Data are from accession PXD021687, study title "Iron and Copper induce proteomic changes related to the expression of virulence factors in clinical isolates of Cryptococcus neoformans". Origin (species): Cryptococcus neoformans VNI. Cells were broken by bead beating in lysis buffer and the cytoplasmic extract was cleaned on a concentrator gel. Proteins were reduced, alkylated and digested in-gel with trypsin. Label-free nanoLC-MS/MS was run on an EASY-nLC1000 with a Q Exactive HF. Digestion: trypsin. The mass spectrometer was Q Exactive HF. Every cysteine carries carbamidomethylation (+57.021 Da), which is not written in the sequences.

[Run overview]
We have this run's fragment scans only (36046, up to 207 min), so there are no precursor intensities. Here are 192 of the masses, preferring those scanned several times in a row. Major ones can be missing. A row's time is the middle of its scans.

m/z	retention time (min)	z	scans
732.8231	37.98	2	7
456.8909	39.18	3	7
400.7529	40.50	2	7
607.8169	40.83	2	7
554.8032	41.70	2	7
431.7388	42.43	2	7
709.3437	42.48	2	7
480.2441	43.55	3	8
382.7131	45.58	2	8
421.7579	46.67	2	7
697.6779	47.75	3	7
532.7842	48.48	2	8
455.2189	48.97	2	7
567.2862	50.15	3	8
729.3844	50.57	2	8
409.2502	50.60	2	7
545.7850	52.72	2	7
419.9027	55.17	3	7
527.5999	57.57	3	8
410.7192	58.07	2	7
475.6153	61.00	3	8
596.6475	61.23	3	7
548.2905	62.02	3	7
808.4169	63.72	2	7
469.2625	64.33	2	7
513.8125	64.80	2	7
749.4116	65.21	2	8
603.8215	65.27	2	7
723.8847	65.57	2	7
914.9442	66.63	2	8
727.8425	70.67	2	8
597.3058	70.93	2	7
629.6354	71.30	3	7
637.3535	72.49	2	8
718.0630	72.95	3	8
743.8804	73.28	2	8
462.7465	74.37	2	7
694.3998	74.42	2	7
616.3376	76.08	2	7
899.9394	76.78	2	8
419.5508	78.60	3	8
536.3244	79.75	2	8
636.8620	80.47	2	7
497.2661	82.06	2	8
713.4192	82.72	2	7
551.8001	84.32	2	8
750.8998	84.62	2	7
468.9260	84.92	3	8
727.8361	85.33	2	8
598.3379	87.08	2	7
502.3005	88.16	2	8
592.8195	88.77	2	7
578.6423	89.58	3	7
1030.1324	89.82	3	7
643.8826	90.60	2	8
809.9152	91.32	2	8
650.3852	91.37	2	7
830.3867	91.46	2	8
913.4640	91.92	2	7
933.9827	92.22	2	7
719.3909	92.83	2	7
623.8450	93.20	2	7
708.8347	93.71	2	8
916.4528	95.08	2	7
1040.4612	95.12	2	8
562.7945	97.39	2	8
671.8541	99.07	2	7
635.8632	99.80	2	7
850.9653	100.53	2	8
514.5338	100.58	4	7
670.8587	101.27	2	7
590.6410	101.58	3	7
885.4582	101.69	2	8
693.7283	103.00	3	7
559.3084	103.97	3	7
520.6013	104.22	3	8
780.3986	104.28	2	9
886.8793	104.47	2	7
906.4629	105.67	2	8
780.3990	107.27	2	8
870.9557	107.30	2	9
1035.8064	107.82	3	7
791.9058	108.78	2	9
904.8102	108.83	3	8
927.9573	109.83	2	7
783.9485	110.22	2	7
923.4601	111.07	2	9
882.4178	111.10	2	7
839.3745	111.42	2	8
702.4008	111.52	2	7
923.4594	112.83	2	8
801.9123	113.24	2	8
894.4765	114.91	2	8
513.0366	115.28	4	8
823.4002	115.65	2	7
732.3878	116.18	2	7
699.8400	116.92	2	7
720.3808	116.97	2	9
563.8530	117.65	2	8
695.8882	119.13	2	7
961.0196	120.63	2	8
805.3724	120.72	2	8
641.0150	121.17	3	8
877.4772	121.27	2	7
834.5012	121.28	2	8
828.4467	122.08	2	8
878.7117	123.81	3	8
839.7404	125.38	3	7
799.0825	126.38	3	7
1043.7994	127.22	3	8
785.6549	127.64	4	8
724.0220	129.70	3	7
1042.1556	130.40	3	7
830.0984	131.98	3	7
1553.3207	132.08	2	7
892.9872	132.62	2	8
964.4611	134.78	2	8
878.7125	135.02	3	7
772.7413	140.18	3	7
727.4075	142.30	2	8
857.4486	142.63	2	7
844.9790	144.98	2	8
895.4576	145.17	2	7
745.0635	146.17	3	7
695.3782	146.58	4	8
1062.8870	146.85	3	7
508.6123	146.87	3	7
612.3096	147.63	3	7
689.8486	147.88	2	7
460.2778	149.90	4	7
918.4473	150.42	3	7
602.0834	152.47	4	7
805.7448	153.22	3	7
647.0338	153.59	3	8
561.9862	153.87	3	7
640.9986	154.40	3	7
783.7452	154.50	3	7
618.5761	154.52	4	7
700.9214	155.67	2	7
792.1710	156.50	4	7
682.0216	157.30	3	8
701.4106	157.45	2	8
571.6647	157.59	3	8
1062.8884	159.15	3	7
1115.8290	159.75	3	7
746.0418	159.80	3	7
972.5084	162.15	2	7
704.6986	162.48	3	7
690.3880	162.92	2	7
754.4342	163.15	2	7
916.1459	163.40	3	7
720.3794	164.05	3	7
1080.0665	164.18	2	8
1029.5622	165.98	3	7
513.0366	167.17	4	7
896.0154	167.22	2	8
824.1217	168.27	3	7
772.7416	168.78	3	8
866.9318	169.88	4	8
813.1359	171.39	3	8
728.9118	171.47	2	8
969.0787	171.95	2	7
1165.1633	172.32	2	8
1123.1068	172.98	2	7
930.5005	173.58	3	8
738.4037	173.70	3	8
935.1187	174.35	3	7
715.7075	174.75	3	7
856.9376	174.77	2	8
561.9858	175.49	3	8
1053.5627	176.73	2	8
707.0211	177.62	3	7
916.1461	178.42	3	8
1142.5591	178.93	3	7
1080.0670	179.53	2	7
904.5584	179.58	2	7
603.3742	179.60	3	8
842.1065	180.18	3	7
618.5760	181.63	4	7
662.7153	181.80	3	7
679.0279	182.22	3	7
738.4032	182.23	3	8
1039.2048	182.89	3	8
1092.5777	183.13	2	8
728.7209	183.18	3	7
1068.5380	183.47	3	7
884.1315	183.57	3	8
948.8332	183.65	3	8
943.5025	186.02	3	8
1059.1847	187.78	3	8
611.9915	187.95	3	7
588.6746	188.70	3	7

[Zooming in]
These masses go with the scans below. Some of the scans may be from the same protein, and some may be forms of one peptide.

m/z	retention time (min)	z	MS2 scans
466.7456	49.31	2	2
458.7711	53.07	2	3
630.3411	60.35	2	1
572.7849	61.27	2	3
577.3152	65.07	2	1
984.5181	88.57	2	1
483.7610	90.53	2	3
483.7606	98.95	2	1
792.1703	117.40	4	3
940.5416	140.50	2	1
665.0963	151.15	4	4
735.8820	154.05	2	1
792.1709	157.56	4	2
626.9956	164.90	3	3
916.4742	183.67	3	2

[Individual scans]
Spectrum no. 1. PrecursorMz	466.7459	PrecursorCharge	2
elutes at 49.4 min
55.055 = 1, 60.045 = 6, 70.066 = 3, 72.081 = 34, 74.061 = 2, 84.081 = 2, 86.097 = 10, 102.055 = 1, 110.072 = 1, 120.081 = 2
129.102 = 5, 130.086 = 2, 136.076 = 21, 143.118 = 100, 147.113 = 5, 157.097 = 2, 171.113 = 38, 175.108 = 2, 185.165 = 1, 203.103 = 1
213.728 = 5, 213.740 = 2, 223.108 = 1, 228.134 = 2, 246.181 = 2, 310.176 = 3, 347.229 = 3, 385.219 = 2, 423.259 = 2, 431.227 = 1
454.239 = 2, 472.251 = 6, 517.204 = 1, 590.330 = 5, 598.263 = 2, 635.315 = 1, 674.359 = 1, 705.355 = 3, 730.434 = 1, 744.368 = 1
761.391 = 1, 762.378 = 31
Peptide matches: no confident match

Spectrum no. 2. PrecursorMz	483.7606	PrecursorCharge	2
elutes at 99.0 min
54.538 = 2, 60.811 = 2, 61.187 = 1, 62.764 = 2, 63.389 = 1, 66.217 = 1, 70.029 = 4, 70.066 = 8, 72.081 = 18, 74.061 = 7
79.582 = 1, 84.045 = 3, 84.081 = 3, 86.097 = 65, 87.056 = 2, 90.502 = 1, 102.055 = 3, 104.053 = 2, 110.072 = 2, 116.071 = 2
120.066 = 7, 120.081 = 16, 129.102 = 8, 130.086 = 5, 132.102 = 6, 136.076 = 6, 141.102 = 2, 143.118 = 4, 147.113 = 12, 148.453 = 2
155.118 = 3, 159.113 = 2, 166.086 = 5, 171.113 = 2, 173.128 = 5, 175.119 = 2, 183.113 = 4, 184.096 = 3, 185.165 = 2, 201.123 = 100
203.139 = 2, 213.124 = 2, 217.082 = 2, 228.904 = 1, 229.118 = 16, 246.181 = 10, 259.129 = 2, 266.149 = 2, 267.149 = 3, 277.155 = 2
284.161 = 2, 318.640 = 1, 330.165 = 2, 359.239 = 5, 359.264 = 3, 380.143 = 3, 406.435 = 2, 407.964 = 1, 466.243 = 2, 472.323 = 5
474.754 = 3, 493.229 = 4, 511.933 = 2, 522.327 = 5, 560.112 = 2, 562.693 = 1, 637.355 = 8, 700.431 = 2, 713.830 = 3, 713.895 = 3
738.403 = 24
Peptide matches: {"DLTDYLVK": "99%"}
Assigned peaks: {"y1": 147.113, "y2": 246.181, "y3": 359.264, "y4": 522.327, "y5": 637.355, "y6": 738.403, "b2": 229.118, "b3": 330.165, "y1-H2O": 129.102, "y1-NH3": 130.086, "a2": 201.123, "precursor-H2O^2": 474.754, "int. TD": 217.082, "int. YL": 277.155, "int. TDY": 380.143, "int. LTDY": 493.229, "imm V": 72.081, "imm T": 74.061, "imm K-NH3": 84.081, "imm L/I": 86.097, "imm Y": 136.076}

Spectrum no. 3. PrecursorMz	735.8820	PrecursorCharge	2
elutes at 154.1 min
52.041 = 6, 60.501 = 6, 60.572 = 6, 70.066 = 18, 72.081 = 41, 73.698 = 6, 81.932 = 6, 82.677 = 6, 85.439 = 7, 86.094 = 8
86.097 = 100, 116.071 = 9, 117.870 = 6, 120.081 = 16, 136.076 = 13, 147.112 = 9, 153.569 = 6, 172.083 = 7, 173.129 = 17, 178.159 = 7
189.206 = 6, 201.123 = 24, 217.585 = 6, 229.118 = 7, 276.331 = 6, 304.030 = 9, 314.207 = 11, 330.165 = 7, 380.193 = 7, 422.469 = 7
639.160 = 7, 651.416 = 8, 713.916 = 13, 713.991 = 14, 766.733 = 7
Peptide matches: no reliable match

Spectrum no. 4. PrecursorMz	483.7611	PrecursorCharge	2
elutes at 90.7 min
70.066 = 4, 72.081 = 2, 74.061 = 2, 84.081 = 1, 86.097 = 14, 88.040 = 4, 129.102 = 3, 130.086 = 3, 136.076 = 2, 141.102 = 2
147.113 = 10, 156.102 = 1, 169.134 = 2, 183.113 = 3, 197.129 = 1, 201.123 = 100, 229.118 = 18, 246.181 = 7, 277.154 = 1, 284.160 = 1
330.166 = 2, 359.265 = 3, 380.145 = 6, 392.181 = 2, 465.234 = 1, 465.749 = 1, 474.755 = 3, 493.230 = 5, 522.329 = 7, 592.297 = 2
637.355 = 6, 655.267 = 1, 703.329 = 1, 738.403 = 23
Same precursor as scan 2, but 8 min earlier. Shared peaks include scan 2's b2, b3, y1, y2, y3, y4, y5 and y6.
Peptide matches: {"DLTDYLVK": "99%"}
Assigned peaks: {"y1": 147.113, "y2": 246.181, "y3": 359.265, "y4": 522.329, "y5": 637.355, "y6": 738.403, "b2": 229.118, "b3": 330.166, "y1-H2O": 129.102, "y1-NH3": 130.086, "b6-H2O": 703.329, "a1": 88.040, "a2": 201.123, "precursor-H2O^2": 474.755, "int. YL": 277.154, "int. TDY": 380.145, "int. DYL": 392.181, "int. LTDY": 493.230, "imm V": 72.081, "imm T": 74.061, "imm K-NH3": 84.081, "imm L/I": 86.097, "imm Y": 136.076}

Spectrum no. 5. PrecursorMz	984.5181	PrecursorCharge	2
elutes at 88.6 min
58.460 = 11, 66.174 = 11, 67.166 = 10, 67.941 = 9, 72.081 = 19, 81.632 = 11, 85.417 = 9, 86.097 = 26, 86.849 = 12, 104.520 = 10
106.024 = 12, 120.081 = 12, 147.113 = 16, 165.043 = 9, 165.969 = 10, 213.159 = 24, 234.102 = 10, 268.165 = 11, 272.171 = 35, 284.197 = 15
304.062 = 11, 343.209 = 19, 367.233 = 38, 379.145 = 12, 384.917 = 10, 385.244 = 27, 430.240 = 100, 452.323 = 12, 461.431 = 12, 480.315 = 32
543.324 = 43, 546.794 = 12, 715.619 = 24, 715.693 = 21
Peptide matches: unidentified

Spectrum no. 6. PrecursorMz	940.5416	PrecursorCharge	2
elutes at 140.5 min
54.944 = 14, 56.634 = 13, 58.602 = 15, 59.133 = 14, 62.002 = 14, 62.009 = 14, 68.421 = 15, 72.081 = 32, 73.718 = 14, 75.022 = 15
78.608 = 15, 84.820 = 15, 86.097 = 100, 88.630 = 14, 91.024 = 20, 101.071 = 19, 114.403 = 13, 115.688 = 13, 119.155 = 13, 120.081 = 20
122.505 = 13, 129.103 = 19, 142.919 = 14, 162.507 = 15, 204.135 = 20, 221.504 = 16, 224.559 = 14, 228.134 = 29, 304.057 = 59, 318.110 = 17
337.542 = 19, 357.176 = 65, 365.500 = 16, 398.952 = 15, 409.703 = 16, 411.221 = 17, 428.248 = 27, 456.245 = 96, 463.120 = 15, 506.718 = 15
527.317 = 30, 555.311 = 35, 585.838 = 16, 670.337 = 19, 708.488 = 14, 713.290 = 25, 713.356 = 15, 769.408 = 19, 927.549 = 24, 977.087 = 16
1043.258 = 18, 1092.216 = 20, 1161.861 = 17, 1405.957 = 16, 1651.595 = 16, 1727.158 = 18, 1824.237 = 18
Peptide matches: {"GGLEVVDVAIPISAVLAEK": "90%"}
Assigned peaks: {"y9": 927.549, "b3": 228.134, "b4": 357.176, "b5": 456.245, "b6": 555.311, "b7": 670.337, "b8": 769.408, "y1-H2O": 129.103, "a5": 428.248, "a6": 527.317, "imm V": 72.081, "imm L/I": 86.097}

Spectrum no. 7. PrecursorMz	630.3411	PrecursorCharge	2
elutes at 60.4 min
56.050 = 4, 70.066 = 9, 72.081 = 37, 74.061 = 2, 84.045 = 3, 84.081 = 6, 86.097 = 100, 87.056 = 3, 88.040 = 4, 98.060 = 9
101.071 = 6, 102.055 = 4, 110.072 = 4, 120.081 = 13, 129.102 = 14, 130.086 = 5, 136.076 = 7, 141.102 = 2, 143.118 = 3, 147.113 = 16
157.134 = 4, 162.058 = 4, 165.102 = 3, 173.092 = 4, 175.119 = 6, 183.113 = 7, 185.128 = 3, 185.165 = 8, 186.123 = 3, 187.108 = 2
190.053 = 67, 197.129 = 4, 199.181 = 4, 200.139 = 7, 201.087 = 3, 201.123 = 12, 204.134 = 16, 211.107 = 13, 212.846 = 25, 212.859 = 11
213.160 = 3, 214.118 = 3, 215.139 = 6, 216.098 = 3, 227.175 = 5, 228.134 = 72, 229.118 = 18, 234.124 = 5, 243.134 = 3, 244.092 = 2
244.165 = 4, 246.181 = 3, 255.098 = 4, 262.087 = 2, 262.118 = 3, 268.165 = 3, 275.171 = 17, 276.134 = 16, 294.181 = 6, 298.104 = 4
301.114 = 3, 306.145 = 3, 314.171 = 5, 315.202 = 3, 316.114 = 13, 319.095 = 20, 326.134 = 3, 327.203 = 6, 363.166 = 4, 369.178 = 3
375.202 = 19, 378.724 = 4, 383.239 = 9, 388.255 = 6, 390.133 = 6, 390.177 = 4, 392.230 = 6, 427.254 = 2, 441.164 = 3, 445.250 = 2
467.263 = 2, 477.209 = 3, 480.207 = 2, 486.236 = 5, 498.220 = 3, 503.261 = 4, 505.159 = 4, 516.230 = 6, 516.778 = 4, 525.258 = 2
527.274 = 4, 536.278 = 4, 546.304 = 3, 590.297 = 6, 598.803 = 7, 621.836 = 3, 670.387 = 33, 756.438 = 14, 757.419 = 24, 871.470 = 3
Peptide matches: {"INFQSPGQIAGK": "99%"}
Assigned peaks: {"y1": 147.113, "y2": 204.134, "y3": 275.171, "y4": 388.255, "y7": 670.387, "y8": 757.419, "y10^2": 516.778, "b2": 228.134, "b3": 375.202, "b4": 503.261, "b5": 590.297, "y1-H2O": 129.102, "y1-NH3": 130.086, "y2-H2O": 186.123, "y2-NH3": 187.108, "b2-NH3": 211.107, "b4-NH3": 486.236, "a2": 200.139, "int. IA-CO": 157.134, "int. IA": 185.128, "int. QS": 216.098, "int. NF-CO": 234.124, "int. NF": 262.118, "int. FQ": 276.134, "int. FQS": 363.166, "int. NFQ": 390.177, "int. PGQIA": 467.263, "int. NFQS": 477.209, "imm P": 70.066, "imm Q-NH3": 84.045, "imm K-NH3": 84.081, "imm L/I": 86.097, "imm N": 87.056, "imm Q": 101.071, "imm F": 120.081}

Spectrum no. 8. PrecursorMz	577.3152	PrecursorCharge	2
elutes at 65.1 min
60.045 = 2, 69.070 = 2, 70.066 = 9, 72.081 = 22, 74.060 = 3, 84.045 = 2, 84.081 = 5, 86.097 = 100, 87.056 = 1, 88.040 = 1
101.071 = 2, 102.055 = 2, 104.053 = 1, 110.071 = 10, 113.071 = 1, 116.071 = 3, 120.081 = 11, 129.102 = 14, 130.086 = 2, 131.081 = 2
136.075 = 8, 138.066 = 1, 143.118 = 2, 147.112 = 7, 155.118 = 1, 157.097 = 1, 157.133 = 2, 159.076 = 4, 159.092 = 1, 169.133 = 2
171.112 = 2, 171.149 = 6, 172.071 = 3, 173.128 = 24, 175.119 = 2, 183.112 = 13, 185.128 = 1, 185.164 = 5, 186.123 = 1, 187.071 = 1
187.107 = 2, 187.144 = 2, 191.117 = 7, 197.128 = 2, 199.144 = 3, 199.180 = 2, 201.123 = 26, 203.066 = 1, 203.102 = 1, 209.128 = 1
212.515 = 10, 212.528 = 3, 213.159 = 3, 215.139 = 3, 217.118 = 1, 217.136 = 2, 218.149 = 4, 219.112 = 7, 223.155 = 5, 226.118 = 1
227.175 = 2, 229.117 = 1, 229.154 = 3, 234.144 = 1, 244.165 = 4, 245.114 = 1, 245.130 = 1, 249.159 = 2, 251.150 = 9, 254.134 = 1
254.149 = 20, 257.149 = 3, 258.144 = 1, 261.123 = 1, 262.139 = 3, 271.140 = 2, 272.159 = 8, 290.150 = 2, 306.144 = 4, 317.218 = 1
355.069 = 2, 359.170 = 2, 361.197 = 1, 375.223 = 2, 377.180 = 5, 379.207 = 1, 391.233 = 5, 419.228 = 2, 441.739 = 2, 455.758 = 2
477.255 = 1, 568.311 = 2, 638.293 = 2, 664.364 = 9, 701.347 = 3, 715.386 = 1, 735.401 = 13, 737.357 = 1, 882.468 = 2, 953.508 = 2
Peptide matches: {"ISAFASPYVAK": "99%"}
Assigned peaks: {"y1": 147.112, "y2": 218.149, "y3": 317.218, "y6": 664.364, "y7": 735.401, "y8": 882.468, "y8^2": 441.739, "y9": 953.508, "y9^2": 477.255, "b2": 201.123, "b3": 272.159, "b4": 419.228, "y1-H2O": 129.102, "y1-NH3": 130.086, "b2-H2O": 183.112, "b3-H2O": 254.149, "a2": 173.128, "a3": 244.165, "a4": 391.233, "precursor-H2O^2": 568.311, "int. SA-CO": 131.081, "int. VA-CO": 143.118, "int. SA": 159.076, "int. VA": 171.112, "int. AF-CO": 191.117, "int. AF": 219.112, "int. PY": 261.123, "int. AFA": 290.150, "int. SAF": 306.144, "int. SAFA": 377.180, "imm S": 60.045, "imm P": 70.066, "imm V": 72.081, "imm K-NH3": 84.081, "imm L/I": 86.097, "imm F": 120.081, "imm Y": 136.075}

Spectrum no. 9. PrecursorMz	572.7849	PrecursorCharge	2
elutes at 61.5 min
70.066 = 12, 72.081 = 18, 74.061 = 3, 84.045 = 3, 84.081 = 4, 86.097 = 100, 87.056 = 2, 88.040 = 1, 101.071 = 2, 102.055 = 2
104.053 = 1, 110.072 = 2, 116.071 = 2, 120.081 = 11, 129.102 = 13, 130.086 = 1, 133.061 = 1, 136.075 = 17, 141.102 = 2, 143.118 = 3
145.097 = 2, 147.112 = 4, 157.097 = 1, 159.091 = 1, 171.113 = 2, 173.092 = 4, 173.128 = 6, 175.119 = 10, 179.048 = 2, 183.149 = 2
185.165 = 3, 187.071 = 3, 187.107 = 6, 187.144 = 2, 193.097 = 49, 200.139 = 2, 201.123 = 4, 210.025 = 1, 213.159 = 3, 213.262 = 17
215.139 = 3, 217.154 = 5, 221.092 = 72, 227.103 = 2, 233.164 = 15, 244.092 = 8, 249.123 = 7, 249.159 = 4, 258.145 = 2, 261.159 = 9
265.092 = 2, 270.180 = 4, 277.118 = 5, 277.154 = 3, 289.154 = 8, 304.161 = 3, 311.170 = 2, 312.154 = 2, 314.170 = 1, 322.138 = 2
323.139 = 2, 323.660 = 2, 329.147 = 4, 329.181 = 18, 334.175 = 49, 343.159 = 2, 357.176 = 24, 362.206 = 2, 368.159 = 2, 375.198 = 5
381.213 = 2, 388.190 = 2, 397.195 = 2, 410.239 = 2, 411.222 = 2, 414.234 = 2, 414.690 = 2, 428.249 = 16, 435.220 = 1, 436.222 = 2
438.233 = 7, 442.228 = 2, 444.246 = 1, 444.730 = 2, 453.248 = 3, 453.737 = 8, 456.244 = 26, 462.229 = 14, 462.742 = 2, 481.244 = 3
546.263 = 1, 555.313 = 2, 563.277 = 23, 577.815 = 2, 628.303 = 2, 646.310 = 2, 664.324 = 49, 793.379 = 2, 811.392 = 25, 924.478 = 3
Peptide matches: {"GYLFTTSAER": "99%"}
Assigned peaks: {"y1": 175.119, "y2": 304.161, "y3": 375.198, "y4": 462.229, "y5": 563.277, "y6": 664.324, "y7": 811.392, "y8": 924.478, "y8^2": 462.742, "b2": 221.092, "b3": 334.175, "b4": 481.244, "y6-H2O": 646.310, "y6-H2O^2": 323.660, "y7-H2O": 793.379, "y7-H2O^2": 397.195, "y8-H2O^2": 453.737, "a2": 193.097, "a4": 453.248, "int. LF-CO": 233.164, "int. FT": 249.123, "int. YL-CO": 249.159, "int. LF": 261.159, "int. YL": 277.154, "int. LFT": 362.206, "imm T": 74.061, "imm E-H2O": 84.045, "imm L/I": 86.097, "imm E": 102.055, "imm F": 120.081, "imm Y": 136.075}

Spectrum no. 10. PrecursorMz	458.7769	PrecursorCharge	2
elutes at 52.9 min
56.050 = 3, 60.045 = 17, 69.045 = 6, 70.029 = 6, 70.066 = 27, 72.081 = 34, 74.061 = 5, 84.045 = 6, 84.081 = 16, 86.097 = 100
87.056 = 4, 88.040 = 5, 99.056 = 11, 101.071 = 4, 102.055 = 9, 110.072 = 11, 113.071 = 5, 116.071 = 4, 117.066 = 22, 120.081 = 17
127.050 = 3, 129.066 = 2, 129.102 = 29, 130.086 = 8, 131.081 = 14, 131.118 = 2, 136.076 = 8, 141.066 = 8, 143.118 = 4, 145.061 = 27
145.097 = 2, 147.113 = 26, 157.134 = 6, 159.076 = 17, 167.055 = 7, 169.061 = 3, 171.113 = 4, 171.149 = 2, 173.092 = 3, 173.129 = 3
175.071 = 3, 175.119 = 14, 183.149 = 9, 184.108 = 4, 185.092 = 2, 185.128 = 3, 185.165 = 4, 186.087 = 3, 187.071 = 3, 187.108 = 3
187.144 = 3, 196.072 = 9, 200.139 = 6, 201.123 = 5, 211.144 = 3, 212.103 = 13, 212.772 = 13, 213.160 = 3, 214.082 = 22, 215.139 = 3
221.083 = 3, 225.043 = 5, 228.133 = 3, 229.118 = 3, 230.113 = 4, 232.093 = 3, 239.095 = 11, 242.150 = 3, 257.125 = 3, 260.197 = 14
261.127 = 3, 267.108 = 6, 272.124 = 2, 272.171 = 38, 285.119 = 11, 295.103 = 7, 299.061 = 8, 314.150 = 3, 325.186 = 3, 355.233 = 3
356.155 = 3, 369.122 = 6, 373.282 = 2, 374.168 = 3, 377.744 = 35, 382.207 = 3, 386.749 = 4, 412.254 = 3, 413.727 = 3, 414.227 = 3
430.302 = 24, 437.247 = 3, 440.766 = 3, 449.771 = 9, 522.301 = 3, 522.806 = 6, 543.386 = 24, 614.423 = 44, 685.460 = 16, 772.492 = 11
Peptide matches: {"GSSAALGIIK": "99%"}
Assigned peaks: {"y1": 147.113, "y2": 260.197, "y3": 373.282, "y4": 430.302, "y5": 543.386, "y6": 614.423, "y7": 685.460, "y8": 772.492, "y8^2": 386.749, "b2": 145.061, "b3": 232.093, "b5": 374.168, "y1-H2O": 129.102, "y1-NH3": 130.086, "y8-H2O^2": 377.744, "b2-H2O": 127.050, "b3-H2O": 214.082, "b4-H2O": 285.119, "b5-H2O": 356.155, "a2": 117.066, "precursor-H2O^2": 449.771, "int. SA-CO": 131.081, "int. SA-H2O": 141.066, "int. LG-CO": 143.118, "int. AL-CO": 157.134, "int. SA": 159.076, "int. LG": 171.113, "int. SS": 175.071, "int. AL": 185.128, "int. SAA-H2O": 212.103, "int. SAA": 230.113, "int. ALG": 242.150, "int. ALGI": 355.233, "imm S": 60.045, "imm K-NH3": 84.081, "imm L/I": 86.097}

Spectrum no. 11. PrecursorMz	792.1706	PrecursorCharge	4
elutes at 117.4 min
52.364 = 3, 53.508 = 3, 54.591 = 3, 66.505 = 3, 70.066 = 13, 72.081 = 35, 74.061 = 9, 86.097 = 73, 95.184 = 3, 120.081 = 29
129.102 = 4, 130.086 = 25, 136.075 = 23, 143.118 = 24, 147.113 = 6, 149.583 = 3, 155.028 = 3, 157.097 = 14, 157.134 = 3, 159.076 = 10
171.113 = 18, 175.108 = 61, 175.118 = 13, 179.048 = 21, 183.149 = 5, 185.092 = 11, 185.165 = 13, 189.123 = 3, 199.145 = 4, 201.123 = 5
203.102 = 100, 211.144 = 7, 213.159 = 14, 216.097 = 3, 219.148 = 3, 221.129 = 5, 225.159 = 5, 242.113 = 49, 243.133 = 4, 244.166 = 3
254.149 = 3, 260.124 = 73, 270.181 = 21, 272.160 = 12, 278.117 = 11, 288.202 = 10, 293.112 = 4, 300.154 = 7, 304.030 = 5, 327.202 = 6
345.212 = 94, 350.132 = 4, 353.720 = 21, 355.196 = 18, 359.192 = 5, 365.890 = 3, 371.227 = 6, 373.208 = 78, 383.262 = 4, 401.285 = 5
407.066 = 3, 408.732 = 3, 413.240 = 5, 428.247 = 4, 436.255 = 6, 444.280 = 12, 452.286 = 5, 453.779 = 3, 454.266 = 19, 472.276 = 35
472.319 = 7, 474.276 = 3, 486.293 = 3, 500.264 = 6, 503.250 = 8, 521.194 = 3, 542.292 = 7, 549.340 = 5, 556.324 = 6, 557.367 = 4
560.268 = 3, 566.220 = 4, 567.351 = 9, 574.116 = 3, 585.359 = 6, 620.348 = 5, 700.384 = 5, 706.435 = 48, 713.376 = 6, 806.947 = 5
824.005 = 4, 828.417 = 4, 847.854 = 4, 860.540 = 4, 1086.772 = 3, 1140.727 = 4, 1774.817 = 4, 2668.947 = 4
Peptide matches: {"TTGIVLDSGDGVTHTVPIYEGFSLPHAILR": "90%"}
Assigned peaks: {"y1": 175.118, "y2": 288.202, "y3": 401.285, "y4": 472.319, "y6": 706.435, "y6^2": 353.720, "y8^2": 453.779, "y11^2": 620.348, "y14^2": 806.947, "b2": 203.102, "b3": 260.124, "b4": 373.208, "b5": 472.276, "b6": 585.359, "b7": 700.384, "b2-H2O": 185.092, "b3-H2O": 242.113, "b4-H2O": 355.196, "b5-H2O": 454.266, "b6-H2O": 567.351, "a1": 74.061, "a2": 175.108, "a4": 345.212, "a5": 444.280, "a6": 557.367, "int. GV-CO": 129.102, "int. GI-CO": 143.118, "int. GV": 157.097, "int. TG": 159.076, "int. GI": 171.113, "int. PI-CO": 183.149, "int. IV-CO": 185.165, "int. VT": 201.123, "int. PI": 211.144, "int. IV": 213.159, "int. TGI-H2O": 254.149, "int. GIV": 270.181, "int. TGI": 272.160, "int. YE": 293.112, "int. YEG": 350.132, "int. TGIV": 371.227, "int. GIVL": 383.262, "int. PIYE": 503.250, "int. PIYEG": 560.268, "imm P": 70.066, "imm V": 72.081, "imm L/I": 86.097, "imm F": 120.081, "imm Y": 136.075}

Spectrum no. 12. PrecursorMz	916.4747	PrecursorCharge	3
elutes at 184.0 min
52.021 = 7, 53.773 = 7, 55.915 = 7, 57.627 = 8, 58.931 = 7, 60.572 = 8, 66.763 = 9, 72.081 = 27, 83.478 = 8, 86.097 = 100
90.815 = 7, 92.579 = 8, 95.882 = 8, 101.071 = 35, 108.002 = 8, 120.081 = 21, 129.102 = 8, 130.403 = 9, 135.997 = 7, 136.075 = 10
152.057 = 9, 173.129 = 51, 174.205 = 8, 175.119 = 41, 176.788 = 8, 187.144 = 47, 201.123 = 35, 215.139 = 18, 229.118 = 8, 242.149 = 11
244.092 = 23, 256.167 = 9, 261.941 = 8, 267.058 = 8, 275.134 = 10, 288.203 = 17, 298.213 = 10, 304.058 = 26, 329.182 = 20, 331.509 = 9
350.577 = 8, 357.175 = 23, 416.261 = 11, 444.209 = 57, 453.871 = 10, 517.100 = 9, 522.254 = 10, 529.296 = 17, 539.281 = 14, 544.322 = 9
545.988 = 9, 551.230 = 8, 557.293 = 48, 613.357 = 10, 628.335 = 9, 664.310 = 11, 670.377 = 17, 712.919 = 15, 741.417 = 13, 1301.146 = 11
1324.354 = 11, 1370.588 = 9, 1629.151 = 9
Peptide matches: not identified

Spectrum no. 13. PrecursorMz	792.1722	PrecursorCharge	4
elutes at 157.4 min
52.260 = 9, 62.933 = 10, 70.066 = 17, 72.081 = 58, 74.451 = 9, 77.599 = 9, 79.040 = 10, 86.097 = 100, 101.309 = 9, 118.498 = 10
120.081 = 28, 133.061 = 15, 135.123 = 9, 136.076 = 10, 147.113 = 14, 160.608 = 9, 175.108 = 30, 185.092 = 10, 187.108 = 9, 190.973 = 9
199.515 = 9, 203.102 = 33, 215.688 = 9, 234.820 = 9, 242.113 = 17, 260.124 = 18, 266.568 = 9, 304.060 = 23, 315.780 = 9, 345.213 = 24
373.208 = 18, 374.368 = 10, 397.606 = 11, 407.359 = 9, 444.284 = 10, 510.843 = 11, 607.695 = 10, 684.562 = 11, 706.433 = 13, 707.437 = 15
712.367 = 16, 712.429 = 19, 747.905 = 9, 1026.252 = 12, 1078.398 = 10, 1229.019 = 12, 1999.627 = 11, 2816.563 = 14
The same precursor as scan 11, but 40 min later. The peaks in common include scan 11's b2, b3, b4 and y6.
Peptide matches: {"TTGIVLDSGDGVTHTVPIYEGFSLPHAILR": "60%"}
Assigned peaks: {"y6": 706.433, "b2": 203.102, "b3": 260.124, "b4": 373.208, "y6-NH3^2": 345.213, "b2-H2O": 185.092, "b3-H2O": 242.113, "a2": 175.108, "imm P": 70.066, "imm V": 72.081, "imm L/I": 86.097, "imm F": 120.081, "imm Y": 136.076}

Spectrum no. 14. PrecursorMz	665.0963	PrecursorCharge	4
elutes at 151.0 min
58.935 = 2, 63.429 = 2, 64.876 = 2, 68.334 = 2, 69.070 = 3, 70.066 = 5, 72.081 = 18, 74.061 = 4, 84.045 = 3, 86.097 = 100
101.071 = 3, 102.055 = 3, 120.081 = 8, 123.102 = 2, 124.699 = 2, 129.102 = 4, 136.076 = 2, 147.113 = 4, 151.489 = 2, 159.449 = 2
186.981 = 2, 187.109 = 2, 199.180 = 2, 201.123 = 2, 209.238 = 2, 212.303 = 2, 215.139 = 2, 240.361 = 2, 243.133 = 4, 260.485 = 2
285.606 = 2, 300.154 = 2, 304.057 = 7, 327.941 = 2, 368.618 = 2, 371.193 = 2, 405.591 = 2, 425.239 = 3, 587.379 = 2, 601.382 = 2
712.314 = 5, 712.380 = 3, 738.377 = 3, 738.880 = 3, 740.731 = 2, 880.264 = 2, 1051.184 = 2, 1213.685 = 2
Peptide matches: no reliable match

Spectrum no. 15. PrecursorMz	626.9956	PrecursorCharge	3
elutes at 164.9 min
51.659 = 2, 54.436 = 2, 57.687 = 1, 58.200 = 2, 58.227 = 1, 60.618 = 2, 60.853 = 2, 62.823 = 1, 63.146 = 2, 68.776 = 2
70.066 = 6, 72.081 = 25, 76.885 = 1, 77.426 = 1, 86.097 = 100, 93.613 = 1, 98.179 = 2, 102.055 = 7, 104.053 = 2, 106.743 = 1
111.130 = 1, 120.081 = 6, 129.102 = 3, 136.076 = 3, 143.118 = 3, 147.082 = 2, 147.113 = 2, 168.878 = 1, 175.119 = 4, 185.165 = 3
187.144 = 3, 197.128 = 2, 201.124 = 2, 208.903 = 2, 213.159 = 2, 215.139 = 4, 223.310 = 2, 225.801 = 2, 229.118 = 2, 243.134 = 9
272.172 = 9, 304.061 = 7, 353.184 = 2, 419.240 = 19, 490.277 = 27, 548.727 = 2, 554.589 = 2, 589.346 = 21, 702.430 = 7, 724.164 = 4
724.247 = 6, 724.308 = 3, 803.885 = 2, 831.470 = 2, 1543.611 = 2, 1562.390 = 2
Peptide matches: no confident match

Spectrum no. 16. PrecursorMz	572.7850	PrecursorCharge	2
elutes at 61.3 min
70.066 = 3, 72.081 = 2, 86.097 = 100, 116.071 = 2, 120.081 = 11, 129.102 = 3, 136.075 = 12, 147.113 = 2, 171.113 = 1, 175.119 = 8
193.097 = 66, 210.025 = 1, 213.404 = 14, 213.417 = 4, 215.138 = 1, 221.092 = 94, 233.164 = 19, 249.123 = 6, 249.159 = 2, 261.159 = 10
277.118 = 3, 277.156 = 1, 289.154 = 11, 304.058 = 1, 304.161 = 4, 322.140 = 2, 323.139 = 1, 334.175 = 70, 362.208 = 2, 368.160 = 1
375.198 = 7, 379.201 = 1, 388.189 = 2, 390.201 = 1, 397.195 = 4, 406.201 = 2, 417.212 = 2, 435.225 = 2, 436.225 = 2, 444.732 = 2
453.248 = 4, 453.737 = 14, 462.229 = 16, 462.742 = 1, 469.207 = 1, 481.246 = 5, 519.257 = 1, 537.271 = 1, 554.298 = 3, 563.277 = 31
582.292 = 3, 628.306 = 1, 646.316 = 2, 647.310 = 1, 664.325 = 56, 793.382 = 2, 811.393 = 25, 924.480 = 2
The same precursor as scan 9 and at about the same time. The peaks in common include scan 9's y2, y3, y4, y5, y6, y7, y8 and y8^2.
Peptide matches: {"GYLFTTSAER": "99%"}
Assigned peaks: {"y1": 175.119, "y2": 304.161, "y3": 375.198, "y4": 462.229, "y5": 563.277, "y6": 664.325, "y7": 811.393, "y7^2": 406.201, "y8": 924.480, "y8^2": 462.742, "b2": 221.092, "b3": 334.175, "b4": 481.246, "b5": 582.292, "y6-H2O": 646.316, "y7-H2O": 793.382, "y7-H2O^2": 397.195, "y8-H2O^2": 453.737, "a2": 193.097, "a4": 453.248, "a5": 554.298, "int. LF-CO": 233.164, "int. FT": 249.123, "int. YL-CO": 249.159, "int. LF": 261.159, "int. YL": 277.156, "int. LFT": 362.208, "imm L/I": 86.097, "imm F": 120.081, "imm Y": 136.075}

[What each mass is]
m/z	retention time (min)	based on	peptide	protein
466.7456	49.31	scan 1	unknown	-
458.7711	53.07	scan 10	GSSAALGIIK	Osomolarity two-component system, phosphorelay intermediate protein YPD1 (J9VVW6)
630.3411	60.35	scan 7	INFQSPGQIAGK	FACT complex subunit (J9VUL6)
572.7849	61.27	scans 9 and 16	GYLFTTSAER	CNAG_00483
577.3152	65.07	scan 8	ISAFASPYVAK	Uncharacterized protein (J9VQM2)
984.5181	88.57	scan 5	unknown	-
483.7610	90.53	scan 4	DLTDYLVK	CNAG_00483
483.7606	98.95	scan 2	DLTDYLVK	CNAG_00483
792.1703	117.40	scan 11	TTGIVLDSGDGVTHTVPIYEGFSLPHAILR	CNAG_00483
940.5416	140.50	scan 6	GGLEVVDVAIPISAVLAEK	FACT complex subunit (J9VUL6)
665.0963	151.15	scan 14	unknown	-
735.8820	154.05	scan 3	unknown	-
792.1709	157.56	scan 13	TTGIVLDSGDGVTHTVPIYEGFSLPHAILR (uncertain)	CNAG_00483, if the peptide is right
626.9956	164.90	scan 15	unknown	-
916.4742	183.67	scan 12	unknown	-

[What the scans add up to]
- Scans 2, 4, 9, 11 and 16: 3 peptides of Actin (CNAG_00483, P48465). These scans cover residues 148-177, 184-191 and 197-206 of its 375 residues. Scan 13 may belong here too.
- Scans 6 and 7: 2 peptides of FACT complex subunit (CNAG_01726, J9VUL6). These scans cover residues 155-173 and 589-600 of its 1034 residues.